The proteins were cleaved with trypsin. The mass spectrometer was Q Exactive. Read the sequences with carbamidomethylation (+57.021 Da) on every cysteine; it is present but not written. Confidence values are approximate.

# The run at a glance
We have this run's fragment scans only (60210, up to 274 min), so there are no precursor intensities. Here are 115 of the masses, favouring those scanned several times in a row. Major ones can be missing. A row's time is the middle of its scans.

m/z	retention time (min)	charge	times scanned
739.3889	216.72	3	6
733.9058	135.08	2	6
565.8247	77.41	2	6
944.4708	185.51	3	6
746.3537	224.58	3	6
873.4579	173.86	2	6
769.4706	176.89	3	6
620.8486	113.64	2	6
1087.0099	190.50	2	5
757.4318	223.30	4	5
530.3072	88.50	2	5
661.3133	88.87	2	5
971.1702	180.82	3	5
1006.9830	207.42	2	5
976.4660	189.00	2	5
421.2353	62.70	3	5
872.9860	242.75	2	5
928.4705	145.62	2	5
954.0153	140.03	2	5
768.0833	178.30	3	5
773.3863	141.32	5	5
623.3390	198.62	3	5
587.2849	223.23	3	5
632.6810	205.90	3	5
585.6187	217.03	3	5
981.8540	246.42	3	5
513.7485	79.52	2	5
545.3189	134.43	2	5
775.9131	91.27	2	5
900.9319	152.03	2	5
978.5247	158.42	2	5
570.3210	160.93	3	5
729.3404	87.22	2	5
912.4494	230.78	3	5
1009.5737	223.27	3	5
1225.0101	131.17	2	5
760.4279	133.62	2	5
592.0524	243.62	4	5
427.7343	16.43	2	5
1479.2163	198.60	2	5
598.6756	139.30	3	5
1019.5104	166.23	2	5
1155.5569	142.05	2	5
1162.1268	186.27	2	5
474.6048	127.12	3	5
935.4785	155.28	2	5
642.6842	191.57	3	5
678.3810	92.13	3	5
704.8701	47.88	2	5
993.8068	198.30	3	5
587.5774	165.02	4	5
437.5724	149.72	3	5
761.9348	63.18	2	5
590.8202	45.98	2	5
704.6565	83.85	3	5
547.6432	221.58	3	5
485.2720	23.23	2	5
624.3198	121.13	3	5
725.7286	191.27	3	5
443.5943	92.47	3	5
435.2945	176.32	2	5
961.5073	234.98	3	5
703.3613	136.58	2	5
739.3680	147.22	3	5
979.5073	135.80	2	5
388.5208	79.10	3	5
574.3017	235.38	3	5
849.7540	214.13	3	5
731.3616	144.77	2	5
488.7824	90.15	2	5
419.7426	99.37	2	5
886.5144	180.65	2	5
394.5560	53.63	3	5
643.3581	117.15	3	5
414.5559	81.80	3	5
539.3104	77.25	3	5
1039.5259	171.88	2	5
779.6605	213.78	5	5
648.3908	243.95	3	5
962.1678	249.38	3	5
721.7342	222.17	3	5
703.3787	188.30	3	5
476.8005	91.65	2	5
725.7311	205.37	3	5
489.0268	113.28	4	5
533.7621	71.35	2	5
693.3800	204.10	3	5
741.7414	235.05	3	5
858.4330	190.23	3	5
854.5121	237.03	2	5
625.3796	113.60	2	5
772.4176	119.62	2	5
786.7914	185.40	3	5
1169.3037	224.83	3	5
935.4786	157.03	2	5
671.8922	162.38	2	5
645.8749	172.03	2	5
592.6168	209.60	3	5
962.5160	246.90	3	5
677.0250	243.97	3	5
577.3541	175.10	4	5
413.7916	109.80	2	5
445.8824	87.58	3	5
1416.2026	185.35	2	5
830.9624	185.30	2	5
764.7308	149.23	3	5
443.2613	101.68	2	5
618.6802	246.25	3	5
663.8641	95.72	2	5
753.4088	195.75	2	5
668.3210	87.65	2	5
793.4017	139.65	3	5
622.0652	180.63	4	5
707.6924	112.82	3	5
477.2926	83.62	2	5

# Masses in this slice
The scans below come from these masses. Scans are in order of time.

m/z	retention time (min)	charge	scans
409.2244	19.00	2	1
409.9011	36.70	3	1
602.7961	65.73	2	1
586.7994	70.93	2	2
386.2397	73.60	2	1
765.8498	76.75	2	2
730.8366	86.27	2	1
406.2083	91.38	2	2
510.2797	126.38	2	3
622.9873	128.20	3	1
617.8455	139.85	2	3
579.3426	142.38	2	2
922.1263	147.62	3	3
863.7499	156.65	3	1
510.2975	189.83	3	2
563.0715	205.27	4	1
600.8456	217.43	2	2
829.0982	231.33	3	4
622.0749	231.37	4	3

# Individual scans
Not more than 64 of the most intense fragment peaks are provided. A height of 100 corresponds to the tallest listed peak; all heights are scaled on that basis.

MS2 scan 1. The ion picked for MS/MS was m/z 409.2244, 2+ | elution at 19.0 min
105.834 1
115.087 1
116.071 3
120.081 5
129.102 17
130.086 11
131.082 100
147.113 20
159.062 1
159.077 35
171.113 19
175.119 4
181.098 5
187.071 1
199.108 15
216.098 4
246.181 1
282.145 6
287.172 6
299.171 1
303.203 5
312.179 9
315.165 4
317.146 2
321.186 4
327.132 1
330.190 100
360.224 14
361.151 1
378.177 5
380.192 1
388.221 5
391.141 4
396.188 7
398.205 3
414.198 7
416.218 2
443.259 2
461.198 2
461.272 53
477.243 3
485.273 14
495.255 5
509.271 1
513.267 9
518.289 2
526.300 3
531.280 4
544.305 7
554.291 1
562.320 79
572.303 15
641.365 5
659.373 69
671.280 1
Assignments: y1-H2O 129.102 | y1-NH3 130.086 | a2 131.082 | y1 147.113 | b2 159.077 | internal PT-CO 171.113 | internal PT-H2O 181.098 | internal PT 199.108 | internal TGG 216.098 | y2 246.181 | y3 303.203 | internal TGGV 315.165 | internal TTGG 317.146 | y7-H2O 2+ 321.186 | y7 2+ 330.190 | y4 360.224 | internal PTTGG 414.198 | y5-H2O 443.259 | y5 461.272 | internal PTTGGV 513.267 | y6-H2O 544.305 | y6 562.320 | y7-H2O 641.365 | y7 659.373
Possible identities:
- SAPTTGGVK, 99%

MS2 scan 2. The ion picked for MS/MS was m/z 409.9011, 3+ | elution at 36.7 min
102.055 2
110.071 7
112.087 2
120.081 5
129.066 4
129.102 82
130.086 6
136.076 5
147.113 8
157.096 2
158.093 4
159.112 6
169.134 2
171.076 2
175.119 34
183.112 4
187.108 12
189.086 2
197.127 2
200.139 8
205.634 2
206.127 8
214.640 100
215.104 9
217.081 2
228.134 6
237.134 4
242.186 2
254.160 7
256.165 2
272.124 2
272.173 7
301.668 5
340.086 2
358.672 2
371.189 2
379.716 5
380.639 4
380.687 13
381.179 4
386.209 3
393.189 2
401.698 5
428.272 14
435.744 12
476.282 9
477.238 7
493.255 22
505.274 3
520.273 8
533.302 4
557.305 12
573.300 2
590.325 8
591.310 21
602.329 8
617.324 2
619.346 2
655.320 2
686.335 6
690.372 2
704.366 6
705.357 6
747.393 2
Assignments: imm. E 102.055 | imm. R-NH3 112.087 | y1-NH3 158.093 | y1 175.119 | y3-NH3 2+ 206.127 | y3 2+ 214.640 | b2 242.186 | y6 2+ 386.209 | y3 428.272 | y7 2+ 435.744 | y8 2+ 493.255 | y9 2+ 557.305 | y5-NH3 655.320
Possible identities:
- IKDVVEDPRR isolated at M+1, 90%

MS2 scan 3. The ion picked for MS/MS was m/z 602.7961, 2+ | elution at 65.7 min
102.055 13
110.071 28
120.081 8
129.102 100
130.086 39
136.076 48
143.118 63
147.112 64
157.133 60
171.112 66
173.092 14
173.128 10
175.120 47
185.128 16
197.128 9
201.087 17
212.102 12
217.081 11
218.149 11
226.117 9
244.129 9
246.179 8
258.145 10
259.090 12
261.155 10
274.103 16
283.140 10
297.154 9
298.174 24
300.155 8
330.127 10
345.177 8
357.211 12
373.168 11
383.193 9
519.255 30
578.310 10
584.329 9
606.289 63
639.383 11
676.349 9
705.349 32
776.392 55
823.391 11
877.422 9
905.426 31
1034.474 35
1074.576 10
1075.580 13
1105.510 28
Assignments: imm. E 102.055 | y1-H2O 129.102 | y1-NH3 130.086 | a2 143.118 | y1 147.112 | b2 171.112 | internal AE-CO 173.092 | internal AE 201.087 | internal VSG-H2O 226.117 | internal VSG 244.129 | y2-H2O 258.145 | internal EE 259.090 | b3 300.155 | internal AEE 330.127 | y4 519.255 | y5 606.289 | y6 705.349 | y7 776.392 | y8 905.426 | y9 1034.474 | y10 1105.510
Possible identities:
- VAEEAVSGWEK, 99%

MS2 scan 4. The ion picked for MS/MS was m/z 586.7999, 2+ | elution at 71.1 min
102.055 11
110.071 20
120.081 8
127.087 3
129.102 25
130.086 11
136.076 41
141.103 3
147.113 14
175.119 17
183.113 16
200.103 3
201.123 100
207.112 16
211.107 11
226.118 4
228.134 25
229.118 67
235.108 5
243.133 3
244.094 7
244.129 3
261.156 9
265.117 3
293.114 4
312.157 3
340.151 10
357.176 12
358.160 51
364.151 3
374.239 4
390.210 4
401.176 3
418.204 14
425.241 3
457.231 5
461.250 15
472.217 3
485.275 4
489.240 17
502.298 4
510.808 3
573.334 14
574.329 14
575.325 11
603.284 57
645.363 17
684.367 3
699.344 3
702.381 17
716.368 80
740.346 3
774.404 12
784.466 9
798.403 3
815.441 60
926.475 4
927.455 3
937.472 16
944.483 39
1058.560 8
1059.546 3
Assignments: imm. E 102.055 | y1 175.119 | a2 201.123 | b2-H2O 211.107 | internal IN 228.134 | b2 229.118 | internal LE 243.133 | internal GGE 244.094 | b3-H2O 340.151 | b3 358.160 | y4-NH3 401.176 | y4 418.204 | b4 457.231 | y5-NH3 472.217 | y5 489.240 | y6 603.284 | y7-NH3 699.344 | y7 716.368 | y8-NH3 798.403 | y8 815.441 | y9-H2O 926.475 | y9-NH3 927.455 | y9 944.483
Possible identities:
- DLEVINAGGER, 99%

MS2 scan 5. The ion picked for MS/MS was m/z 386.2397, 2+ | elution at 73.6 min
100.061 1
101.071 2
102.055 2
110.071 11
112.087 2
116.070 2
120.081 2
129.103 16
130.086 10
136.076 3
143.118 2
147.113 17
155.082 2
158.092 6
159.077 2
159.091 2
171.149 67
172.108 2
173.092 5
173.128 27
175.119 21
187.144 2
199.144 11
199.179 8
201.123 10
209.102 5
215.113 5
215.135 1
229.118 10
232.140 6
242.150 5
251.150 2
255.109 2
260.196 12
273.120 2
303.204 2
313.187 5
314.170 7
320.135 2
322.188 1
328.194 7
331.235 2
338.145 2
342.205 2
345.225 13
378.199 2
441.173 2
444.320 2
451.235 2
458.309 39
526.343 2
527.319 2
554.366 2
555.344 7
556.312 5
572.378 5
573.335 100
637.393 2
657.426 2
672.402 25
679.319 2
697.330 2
Assignments: imm. R-NH3 112.087 | y1-NH3 158.092 | a2 171.149 | y1 175.119 | b2 199.144 | internal DL-CO 201.123 | y2-NH3 215.113 | internal DL 229.118 | y2 232.140 | b3 314.170 | y3-NH3 328.194 | internal DLL 342.205 | y3 345.225 | y4 458.309 | y5-NH3 556.312 | y5 573.335 | y6 672.402
Possible identities:
- VVDLLGR, 98%

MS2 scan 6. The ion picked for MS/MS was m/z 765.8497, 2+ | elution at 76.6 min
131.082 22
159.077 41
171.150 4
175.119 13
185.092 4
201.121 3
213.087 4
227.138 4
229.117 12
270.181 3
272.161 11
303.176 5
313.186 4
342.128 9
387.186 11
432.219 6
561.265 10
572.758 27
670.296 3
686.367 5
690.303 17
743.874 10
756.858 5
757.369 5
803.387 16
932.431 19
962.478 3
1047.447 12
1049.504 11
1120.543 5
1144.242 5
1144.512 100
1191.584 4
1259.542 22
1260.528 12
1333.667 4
Assignments: a2 131.082 | b2 159.077 | y1 175.119 | internal DP-CO 185.092 | internal LD-CO 201.121 | internal DP 213.087 | internal LD 229.117 | b3 272.161 | y2 303.176 | internal PDE 342.128 | b4 387.186 | y3 432.219 | y4 561.265 | y9 2+ 572.758 | y5 690.303 | y6 803.387 | y7 932.431 | y8 1047.447 | y9 1144.512 | y10 1259.542
Possible identities:
- SALDPDEIEEEQR, 99%

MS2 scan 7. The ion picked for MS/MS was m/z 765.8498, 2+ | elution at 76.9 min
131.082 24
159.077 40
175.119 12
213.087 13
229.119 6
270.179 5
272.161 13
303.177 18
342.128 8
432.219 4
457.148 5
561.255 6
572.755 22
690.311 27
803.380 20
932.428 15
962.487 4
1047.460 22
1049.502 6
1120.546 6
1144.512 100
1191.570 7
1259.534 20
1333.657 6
The same precursor as scan 6 and at about the same time. The peaks in common include that scan's y4, y5, y6, y7, y8, y9, y9 2+ and y10.
Assignments: a2 131.082 | b2 159.077 | y1 175.119 | internal DP 213.087 | internal LD 229.119 | b3 272.161 | y2 303.177 | internal PDE 342.128 | y3 432.219 | y4 561.255 | y9 2+ 572.755 | y5 690.311 | y6 803.380 | y7 932.428 | y8 1047.460 | y9 1144.512 | y10 1259.534
Possible identities:
- SALDPDEIEEEQR, 99%

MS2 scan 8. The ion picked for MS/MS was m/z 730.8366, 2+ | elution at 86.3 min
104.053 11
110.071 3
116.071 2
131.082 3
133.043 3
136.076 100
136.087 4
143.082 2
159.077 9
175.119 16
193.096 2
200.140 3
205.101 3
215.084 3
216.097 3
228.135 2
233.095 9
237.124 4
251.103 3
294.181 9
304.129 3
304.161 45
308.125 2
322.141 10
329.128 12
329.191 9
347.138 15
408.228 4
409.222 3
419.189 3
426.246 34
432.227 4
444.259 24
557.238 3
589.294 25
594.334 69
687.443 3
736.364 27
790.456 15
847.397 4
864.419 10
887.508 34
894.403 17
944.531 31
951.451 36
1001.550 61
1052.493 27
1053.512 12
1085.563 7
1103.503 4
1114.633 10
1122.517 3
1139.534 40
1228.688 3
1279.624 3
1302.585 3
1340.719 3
Assignments: a2 131.082 | imm. Y 136.076 | b2 159.077 | y1 175.119 | internal SQ 216.097 | internal YS 251.103 | b3-H2O 304.129 | y2 304.161 | internal GYS 308.125 | b3 322.141 | y3 419.189 | y5 589.294 | y6 736.364 | y7-NH3 847.397 | y7 864.419 | y8 951.451 | y9 1052.493 | y10-NH3 1122.517 | y10 1139.534 | y11 1302.585
Possible identities:
- TGYSTSQFGLDER, 99%

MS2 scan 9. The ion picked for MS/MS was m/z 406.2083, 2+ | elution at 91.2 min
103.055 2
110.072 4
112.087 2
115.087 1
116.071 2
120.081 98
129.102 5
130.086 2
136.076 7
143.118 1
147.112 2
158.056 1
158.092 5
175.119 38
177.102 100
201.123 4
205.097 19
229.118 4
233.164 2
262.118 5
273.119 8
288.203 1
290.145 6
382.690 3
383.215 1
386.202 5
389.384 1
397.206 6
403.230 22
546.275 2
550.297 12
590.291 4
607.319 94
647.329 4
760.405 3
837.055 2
Assignments: imm. R-NH3 112.087 | imm. F 120.081 | y1-NH3 158.092 | y1 175.119 | a2 177.102 | internal VE-CO 201.123 | b2 205.097 | internal VE 229.118 | b3 262.118 | y3-NH3 386.202 | parent-H2O 2+ 397.206 | y3 403.230 | y4 550.297 | y5-NH3 590.291 | y5 607.319
Possible identities:
- GFGFVER, 65%

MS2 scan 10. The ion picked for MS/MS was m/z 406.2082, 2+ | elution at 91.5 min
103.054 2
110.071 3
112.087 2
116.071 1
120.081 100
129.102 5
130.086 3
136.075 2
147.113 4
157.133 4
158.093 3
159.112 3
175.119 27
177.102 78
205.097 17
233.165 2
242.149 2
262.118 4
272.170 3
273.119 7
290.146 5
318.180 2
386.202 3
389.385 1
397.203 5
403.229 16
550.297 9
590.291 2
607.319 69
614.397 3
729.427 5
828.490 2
Assignments: imm. R-NH3 112.087 | imm. F 120.081 | y1-NH3 158.093 | y1 175.119 | a2 177.102 | b2 205.097 | b3 262.118 | y3-NH3 386.202 | parent-H2O 2+ 397.203 | y3 403.229 | y4 550.297 | y5-NH3 590.291 | y5 607.319
Possible identities:
- GFGFVER, 70%

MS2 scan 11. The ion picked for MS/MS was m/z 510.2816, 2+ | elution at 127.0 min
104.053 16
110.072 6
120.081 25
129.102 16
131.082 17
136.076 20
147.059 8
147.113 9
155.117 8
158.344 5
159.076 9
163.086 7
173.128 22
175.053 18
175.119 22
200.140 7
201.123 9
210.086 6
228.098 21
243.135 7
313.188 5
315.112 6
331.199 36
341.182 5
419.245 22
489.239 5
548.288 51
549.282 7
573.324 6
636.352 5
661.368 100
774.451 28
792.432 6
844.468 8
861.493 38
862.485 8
Assignments: imm. M 104.053 | a2 131.082 | b2 159.076 | internal SI-CO 173.128 | y1 175.119 | internal SI 201.123 | b3-H2O 228.098 | internal LE 243.135 | b4-H2O 341.182 | y3 419.245 | y4 548.288 | y5 661.368 | y6 774.451 | y7-NH3 844.468 | y7 861.493
Possible identities:
- ASSILELMR, 99%

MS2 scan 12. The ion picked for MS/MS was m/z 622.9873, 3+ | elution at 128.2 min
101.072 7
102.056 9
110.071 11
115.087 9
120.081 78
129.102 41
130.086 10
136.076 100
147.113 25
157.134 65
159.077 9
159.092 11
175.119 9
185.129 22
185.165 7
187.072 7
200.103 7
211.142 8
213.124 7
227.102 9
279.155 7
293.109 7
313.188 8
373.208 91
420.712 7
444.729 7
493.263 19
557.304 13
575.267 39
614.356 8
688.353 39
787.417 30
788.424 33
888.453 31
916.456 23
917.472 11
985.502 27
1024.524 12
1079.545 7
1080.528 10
Assignments: imm. Q 101.072 | imm. E 102.056 | imm. F 120.081 | y1-H2O 129.102 | y1-NH3 130.086 | imm. Y 136.076 | y1 147.113 | internal LA-CO 157.134 | internal LA 185.129 | internal AQ 200.103 | internal PE 227.102 | internal LAQ 313.188 | y3 373.208 | y5 575.267 | y6 688.353 | y7 787.417 | b7 788.424 | y8 916.456 | y9 1079.545 | b9 1080.528
Possible identities:
- FKELAQAYEVLSDPEK, 90%

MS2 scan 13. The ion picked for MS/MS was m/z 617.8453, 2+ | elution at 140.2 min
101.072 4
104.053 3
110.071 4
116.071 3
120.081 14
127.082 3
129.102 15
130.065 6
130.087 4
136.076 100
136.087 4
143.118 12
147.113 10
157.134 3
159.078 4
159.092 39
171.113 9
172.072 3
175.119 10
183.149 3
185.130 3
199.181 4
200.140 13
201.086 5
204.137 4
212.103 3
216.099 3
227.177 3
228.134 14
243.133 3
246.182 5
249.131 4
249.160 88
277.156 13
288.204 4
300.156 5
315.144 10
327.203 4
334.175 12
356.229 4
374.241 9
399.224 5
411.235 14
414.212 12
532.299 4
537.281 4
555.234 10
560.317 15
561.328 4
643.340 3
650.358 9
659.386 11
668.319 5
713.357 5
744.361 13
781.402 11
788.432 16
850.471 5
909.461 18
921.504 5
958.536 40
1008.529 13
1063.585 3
Assignments: imm. Q 101.072 | y1-H2O 129.102 | y1-NH3 130.087 | imm. Y 136.076 | internal IG-CO 143.118 | y1 147.113 | imm. W 159.092 | internal IG 171.113 | internal QV-CO 200.140 | internal QV 228.134 | internal IE 243.133 | y2 246.182 | a2 249.160 | b2 277.156 | internal GIE 300.156 | internal WQ 315.144 | b3 334.175 | y3-H2O 356.229 | y3 374.241 | internal GIEV 399.224 | internal VWQ 414.212 | y4 560.317 | y5 659.386 | y6 788.432 | y8 958.536
Possible identities:
- YIGIEVWQVK, 99%

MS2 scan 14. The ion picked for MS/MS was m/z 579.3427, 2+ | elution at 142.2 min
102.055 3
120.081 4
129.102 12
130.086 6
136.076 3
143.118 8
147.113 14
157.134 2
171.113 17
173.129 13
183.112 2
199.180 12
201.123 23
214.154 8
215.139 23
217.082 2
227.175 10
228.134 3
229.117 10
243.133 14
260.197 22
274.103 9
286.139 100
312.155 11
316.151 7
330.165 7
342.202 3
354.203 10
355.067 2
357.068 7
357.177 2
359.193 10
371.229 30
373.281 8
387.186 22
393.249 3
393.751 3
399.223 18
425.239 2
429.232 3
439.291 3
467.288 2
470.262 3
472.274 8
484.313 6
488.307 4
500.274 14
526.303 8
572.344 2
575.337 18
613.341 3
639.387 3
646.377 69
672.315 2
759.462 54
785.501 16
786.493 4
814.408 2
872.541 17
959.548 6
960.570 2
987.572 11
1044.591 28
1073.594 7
Assignments: y1-H2O 129.102 | y1-NH3 130.086 | a2 143.118 | y1 147.113 | b2 171.113 | internal LL-CO 199.180 | internal DL-CO 201.123 | internal LL 227.175 | internal DL 229.117 | y2 260.197 | internal ASD 274.103 | b3 286.139 | internal SDI 316.151 | internal DLL 342.202 | y7-H2O 2+ 371.229 | y3 373.281 | internal LASD 387.186 | b4 399.223 | internal SDIL 429.232 | y4 488.307 | y5 575.337 | y6 646.377 | y7 759.462 | y8 872.541 | y9 987.572 | y10 1044.591
Possible identities:
- LGDLLASDILK, 99%

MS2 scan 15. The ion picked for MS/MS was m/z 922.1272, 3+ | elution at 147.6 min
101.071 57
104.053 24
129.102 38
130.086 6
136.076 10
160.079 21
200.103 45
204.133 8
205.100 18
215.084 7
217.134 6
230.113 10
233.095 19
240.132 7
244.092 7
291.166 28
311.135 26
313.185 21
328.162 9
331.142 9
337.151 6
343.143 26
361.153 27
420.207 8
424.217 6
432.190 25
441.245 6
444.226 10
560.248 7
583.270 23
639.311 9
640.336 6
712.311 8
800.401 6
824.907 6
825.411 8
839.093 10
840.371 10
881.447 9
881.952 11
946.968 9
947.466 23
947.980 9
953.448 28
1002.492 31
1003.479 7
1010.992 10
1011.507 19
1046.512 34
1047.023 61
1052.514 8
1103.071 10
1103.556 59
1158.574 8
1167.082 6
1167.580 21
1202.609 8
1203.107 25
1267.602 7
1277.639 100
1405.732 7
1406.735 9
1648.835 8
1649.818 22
Assignments: imm. Q 101.071 | imm. M 104.053 | y1-H2O 129.102 | y1-NH3 130.086 | imm. Y 136.076 | internal QA 200.103 | y2 204.133 | a2 205.100 | b2-H2O 215.084 | internal TQ 230.113 | b2 233.095 | internal NE 244.092 | y3 291.166 | internal AQL 313.185 | internal QAQ 328.162 | internal AQM 331.142 | b3-H2O 343.143 | b3 361.153 | y4 420.207 | b4 432.190 | internal QAQL 441.245 | internal LAQM 444.226 | b5 560.248 | y5 583.270 | y11 2+ 639.311 | y6 712.311 | y14 2+ 824.907 | y14 2+ M+1 825.411 | y7 840.371 | y15 2+ 881.447 | y15 2+ M+1 881.952 | y16 2+ 946.968 | y8 953.448 | y17-NH3 2+ 1002.492 | b9 1003.479 | y17 2+ 1010.992 | y18 2+ 1046.512 | y18 2+ M+1 1047.023 | y9 1052.514 | y19 2+ 1103.071 | y20-NH3 2+ 1158.574 | y20 2+ 1167.082 | y21 2+ 1202.609 | y11 1277.639 | y12 1405.732 | y12 M+1 1406.735 | y14 1648.835
Possible identities:
- MTQAQLAQMINEKPQVIQEYESGK, 99%

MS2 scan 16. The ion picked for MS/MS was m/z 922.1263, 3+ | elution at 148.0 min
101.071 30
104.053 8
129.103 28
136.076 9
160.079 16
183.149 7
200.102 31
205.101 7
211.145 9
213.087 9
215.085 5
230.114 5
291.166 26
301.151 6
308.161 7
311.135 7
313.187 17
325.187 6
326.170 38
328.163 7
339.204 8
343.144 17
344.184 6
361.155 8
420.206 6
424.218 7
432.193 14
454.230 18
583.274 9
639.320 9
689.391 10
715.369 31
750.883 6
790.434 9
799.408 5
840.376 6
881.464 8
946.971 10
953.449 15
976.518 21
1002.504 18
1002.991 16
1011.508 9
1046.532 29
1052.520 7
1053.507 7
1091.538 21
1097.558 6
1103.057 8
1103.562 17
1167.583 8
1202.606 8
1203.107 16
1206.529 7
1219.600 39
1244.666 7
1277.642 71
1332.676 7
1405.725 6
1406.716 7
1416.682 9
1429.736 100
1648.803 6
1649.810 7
Same precursor as scan 15 and at about the same time. The peaks in common include that scan's y11 2+, y12, y14, y15 2+, y16 2+, y18 2+, y19 2+ and y21 2+.
Assignments: imm. Q 101.071 | imm. M 104.053 | y1-H2O 129.103 | imm. Y 136.076 | a2 205.101 | b2-H2O 215.085 | y3 291.166 | internal TQA 301.151 | internal AQL 313.187 | internal PQV 325.187 | internal QAQ 328.163 | b3-H2O 343.144 | b3 361.155 | y4 420.206 | b4 432.193 | y5 583.274 | y11 2+ 639.320 | y7 840.376 | y15 2+ 881.464 | y16 2+ 946.971 | y8 953.449 | y17-NH3 2+ 1002.504 | y18 2+ 1046.532 | y9 1052.520 | b19 2+ 1091.538 | y19 2+ 1103.057 | y19 2+ M+1 1103.562 | y21 2+ 1202.606 | y21 2+ M+1 1203.107 | y11 1277.642 | y12 1405.725 | y14 1648.803 | y14 M+1 1649.810
Possible identities:
- MTQAQLAQMINEKPQVIQEYESGK, 99%

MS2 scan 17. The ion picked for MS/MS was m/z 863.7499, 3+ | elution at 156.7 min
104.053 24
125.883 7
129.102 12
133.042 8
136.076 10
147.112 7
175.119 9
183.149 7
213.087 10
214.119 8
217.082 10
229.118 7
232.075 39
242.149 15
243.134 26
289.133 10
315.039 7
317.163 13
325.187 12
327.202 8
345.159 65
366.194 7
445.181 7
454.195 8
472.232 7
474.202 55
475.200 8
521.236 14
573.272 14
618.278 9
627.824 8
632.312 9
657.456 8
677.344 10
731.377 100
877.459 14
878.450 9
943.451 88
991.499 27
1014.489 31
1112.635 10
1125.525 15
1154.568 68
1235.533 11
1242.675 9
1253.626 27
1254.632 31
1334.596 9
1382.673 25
Assignments: imm. M 104.053 | y1-H2O 129.102 | a1 133.042 | y1 147.112 | b2 289.133 | internal PIN 325.187 | y6 2+ 366.194 | b7-NH3 2+ 445.181 | y8 2+ 472.232 | internal NCLS 475.200 | y4 521.236 | b10 2+ 618.278 | b5 632.312 | y6 731.377 | y8 943.451 | y9 1014.489 | y10-NH3 1125.525 | b10 1235.533 | b11 1334.596
Possible identities:
- CKETLNCLSEVLQAPDPINMEK, 90%

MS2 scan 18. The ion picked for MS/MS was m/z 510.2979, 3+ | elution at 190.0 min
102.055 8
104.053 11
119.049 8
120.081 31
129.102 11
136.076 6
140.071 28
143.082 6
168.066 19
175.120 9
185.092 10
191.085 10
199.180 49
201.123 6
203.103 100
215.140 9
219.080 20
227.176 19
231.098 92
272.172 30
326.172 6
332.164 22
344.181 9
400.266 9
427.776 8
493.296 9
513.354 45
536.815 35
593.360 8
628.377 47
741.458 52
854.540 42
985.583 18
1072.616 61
Assignments: imm. E 102.055 | imm. M 104.053 | y1 175.120 | internal SM-CO 191.085 | internal LI-CO 199.180 | internal IS 201.123 | a2 203.103 | internal SM 219.080 | internal LI 227.176 | b2 231.098 | y2 272.172 | b3-H2O 326.172 | internal ISM 332.164 | b3 344.181 | y3 400.266 | y7 2+ 427.776 | y8 2+ 493.296 | y4 513.354 | y9 2+ 536.815 | y10 2+ 593.360 | y5 628.377 | y6 741.458 | y7 854.540 | y8 985.583 | y9 1072.616
Possible identities:
- TELISMILDLKPR, 99%

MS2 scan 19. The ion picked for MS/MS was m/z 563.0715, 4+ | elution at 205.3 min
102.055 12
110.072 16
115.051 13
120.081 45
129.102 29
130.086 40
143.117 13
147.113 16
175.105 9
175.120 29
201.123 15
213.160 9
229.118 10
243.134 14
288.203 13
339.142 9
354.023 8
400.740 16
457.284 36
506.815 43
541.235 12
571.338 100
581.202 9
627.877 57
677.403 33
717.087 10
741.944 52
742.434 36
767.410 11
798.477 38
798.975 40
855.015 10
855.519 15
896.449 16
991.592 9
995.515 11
Assignments: imm. E 102.055 | imm. H 110.072 | a2 175.105 | y1 175.120 | internal EV-CO 201.123 | internal VI 213.160 | internal EV 229.118 | internal IE 243.134 | internal SNH 339.142 | y7 2+ 400.740 | y8 2+ 457.284 | y9 2+ 506.815 | b5 541.235 | y10 2+ 571.338 | y11 2+ 627.877 | y12 2+ 677.403 | y13 2+ 741.944 | b7 767.410 | y14 2+ 798.477 | y14 2+ M+1 798.975 | y15 2+ 855.015 | y15 2+ M+1 855.519 | b8 896.449 | b9 995.515
Possible identities:
- TTSNHLIEVIEVLGIEAVRR, 99%

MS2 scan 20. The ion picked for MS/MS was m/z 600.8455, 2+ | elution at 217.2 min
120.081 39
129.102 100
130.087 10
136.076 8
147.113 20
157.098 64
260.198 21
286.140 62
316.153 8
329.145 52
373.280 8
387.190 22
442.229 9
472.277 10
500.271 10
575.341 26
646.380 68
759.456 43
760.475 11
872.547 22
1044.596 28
Relative to scan 14, the neutral mass is about 43.01 Da heavier. Shared peaks include scan 14's y1, y2, y3, y5, y6, y7, y8 and y10. Shifted by that mass: scan 14's b3 to 329.145, b4 to 442.229.
Assignments: a1 129.102 | y1-NH3 130.087 | y1 147.113 | b1 157.098 | y2 260.198 | internal GDL 286.140 | internal SDI 316.153 | b3 329.145 | y3 373.280 | internal LASD 387.190 | b4 442.229 | y5 575.341 | y6 646.380 | y7 759.456 | y8 872.547 | y10 1044.596
Possible identities:
- [Carbamyl]-LGDLLASDILK, 90%

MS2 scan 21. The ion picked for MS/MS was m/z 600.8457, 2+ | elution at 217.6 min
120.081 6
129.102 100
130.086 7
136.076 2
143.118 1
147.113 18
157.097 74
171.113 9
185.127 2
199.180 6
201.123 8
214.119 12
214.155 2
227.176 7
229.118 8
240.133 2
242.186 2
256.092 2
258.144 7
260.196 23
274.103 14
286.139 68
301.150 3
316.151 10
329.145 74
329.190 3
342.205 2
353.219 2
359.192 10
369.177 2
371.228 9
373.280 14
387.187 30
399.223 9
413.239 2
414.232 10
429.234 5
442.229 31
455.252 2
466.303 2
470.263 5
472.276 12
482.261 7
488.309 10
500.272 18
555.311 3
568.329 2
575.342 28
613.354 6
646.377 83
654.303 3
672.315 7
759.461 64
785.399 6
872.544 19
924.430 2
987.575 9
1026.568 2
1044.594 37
The same precursor as scan 20 and at about the same time. Recurring here: that scan's y1, y2, y3, y5, y6, y7, y8 and y10.
Assignments: a1 129.102 | y1-NH3 130.086 | y1 147.113 | b1 157.097 | internal LA 185.127 | internal LL-CO 199.180 | internal DL-CO 201.123 | b2 214.119 | internal LL 227.176 | internal DL 229.118 | y2-H2O 242.186 | internal ASD-H2O 256.092 | y2 260.196 | internal ASD 274.103 | internal GDL 286.139 | a3 301.150 | internal SDI 316.151 | b3 329.145 | internal DLL 342.205 | y7-H2O 2+ 371.228 | y3 373.280 | internal LASD 387.187 | internal GDLL 399.223 | internal DLLA 413.239 | a4 414.232 | internal SDIL 429.234 | b4 442.229 | y4 488.309 | b5 555.311 | y5 575.342 | y6 646.377 | y7 759.461 | y8 872.544 | y9 987.575 | y10 1044.594
Possible identities:
- [Carbamyl]-LGDLLASDILK, 90%

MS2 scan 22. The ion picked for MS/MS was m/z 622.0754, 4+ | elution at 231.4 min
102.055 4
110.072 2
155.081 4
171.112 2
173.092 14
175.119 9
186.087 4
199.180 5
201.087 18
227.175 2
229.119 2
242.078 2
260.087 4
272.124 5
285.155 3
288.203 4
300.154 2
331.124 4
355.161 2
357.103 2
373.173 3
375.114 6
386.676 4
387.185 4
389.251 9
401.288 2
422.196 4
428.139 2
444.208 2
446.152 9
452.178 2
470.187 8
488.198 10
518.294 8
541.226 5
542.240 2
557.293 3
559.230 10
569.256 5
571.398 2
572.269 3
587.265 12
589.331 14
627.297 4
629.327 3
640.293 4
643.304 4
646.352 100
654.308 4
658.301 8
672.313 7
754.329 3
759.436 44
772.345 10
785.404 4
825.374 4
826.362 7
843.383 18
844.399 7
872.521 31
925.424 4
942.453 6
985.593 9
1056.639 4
Assignments: imm. E 102.055 | internal VA 171.112 | a2 173.092 | y1 175.119 | internal AN 186.087 | internal IL-CO 199.180 | b2 201.087 | internal IL 227.175 | internal LD 229.119 | internal DGS-H2O 242.078 | internal DGS 260.087 | b3 272.124 | internal VAN 285.155 | y2 288.203 | internal DAI 300.154 | internal GSDA 331.124 | b4-H2O 355.161 | b4 373.173 | internal DGSD 375.114 | internal ATDV 387.185 | y3 389.251 | b5-H2O 470.187 | b5 488.198 | y4 518.294 | b6-H2O 569.256 | b6 587.265 | y5 589.331 | y6-NH3 629.327 | b7-H2O 640.293 | y6 646.352 | b7 658.301 | b8-H2O 754.329 | y7 759.436 | b8 772.345 | b9-H2O 825.374 | b9-NH3 826.362 | b9 843.383 | y8 872.521 | b10-NH3 925.424 | b10 942.453 | y9 985.593 | y10 1056.639
Possible identities:
- AEATDVANAVLDGSDAILLGAETLR, 99%

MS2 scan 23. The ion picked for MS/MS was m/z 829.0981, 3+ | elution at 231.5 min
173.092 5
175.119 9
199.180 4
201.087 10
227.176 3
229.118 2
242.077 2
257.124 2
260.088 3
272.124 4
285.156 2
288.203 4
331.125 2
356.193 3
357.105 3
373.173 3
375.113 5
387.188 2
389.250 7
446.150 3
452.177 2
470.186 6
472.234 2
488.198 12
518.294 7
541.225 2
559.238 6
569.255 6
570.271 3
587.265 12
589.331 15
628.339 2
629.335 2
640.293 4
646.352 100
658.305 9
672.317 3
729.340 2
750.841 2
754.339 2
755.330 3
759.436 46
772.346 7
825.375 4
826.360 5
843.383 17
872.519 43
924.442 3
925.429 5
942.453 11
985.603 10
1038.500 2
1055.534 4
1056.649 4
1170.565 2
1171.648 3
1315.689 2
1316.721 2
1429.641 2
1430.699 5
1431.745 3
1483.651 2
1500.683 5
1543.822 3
Same neutral mass as scan 22, at another charge and at about the same time. Shared peaks include scan 22's y3, y4, y5, y6, y7, y8, y9 and y10.
Assignments: a2 173.092 | y1 175.119 | internal IL-CO 199.180 | b2 201.087 | internal IL 227.176 | internal LD 229.118 | internal DGS-H2O 242.077 | internal ANA 257.124 | internal DGS 260.088 | b3 272.124 | internal VAN 285.156 | y2 288.203 | internal GSDA 331.125 | internal VANA 356.193 | b4 373.173 | internal DGSD 375.113 | internal ATDV 387.188 | y3 389.250 | b5-H2O 470.186 | b5 488.198 | y4 518.294 | b6-H2O 569.255 | b6 587.265 | y5 589.331 | y6-H2O 628.339 | b7-H2O 640.293 | y6 646.352 | b7 658.305 | b8-H2O 754.339 | y7 759.436 | b8 772.346 | b9-H2O 825.375 | b9-NH3 826.360 | b9 843.383 | y8 872.519 | b10-H2O 924.442 | b10-NH3 925.429 | b10 942.453 | y9 985.603 | b11-NH3 1038.500 | b11 1055.534 | y10 1056.649 | b12 1170.565 | b15 1429.641 | b16-NH3 1483.651 | b16 1500.683 | y15 1543.822
Possible identities:
- AEATDVANAVLDGSDAILLGAETLR, 99%

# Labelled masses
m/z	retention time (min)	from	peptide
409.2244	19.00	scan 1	SAPTTGGVK
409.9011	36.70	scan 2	IKDVVEDPRR isolated at M+1
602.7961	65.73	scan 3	VAEEAVSGWEK
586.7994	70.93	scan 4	DLEVINAGGER
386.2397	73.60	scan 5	VVDLLGR
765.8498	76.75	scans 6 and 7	SALDPDEIEEEQR
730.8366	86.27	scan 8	TGYSTSQFGLDER
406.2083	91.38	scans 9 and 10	GFGFVER (uncertain)
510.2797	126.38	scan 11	ASSILELMR
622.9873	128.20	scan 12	FKELAQAYEVLSDPEK
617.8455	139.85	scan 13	YIGIEVWQVK
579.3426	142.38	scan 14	LGDLLASDILK
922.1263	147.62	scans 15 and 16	MTQAQLAQMINEKPQVIQEYESGK
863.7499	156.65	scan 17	CKETLNCLSEVLQAPDPINMEK
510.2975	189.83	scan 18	TELISMILDLKPR
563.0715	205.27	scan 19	TTSNHLIEVIEVLGIEAVRR
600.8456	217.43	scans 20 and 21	[Carbamyl]-LGDLLASDILK
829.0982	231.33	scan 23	AEATDVANAVLDGSDAILLGAETLR
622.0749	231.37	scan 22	AEATDVANAVLDGSDAILLGAETLR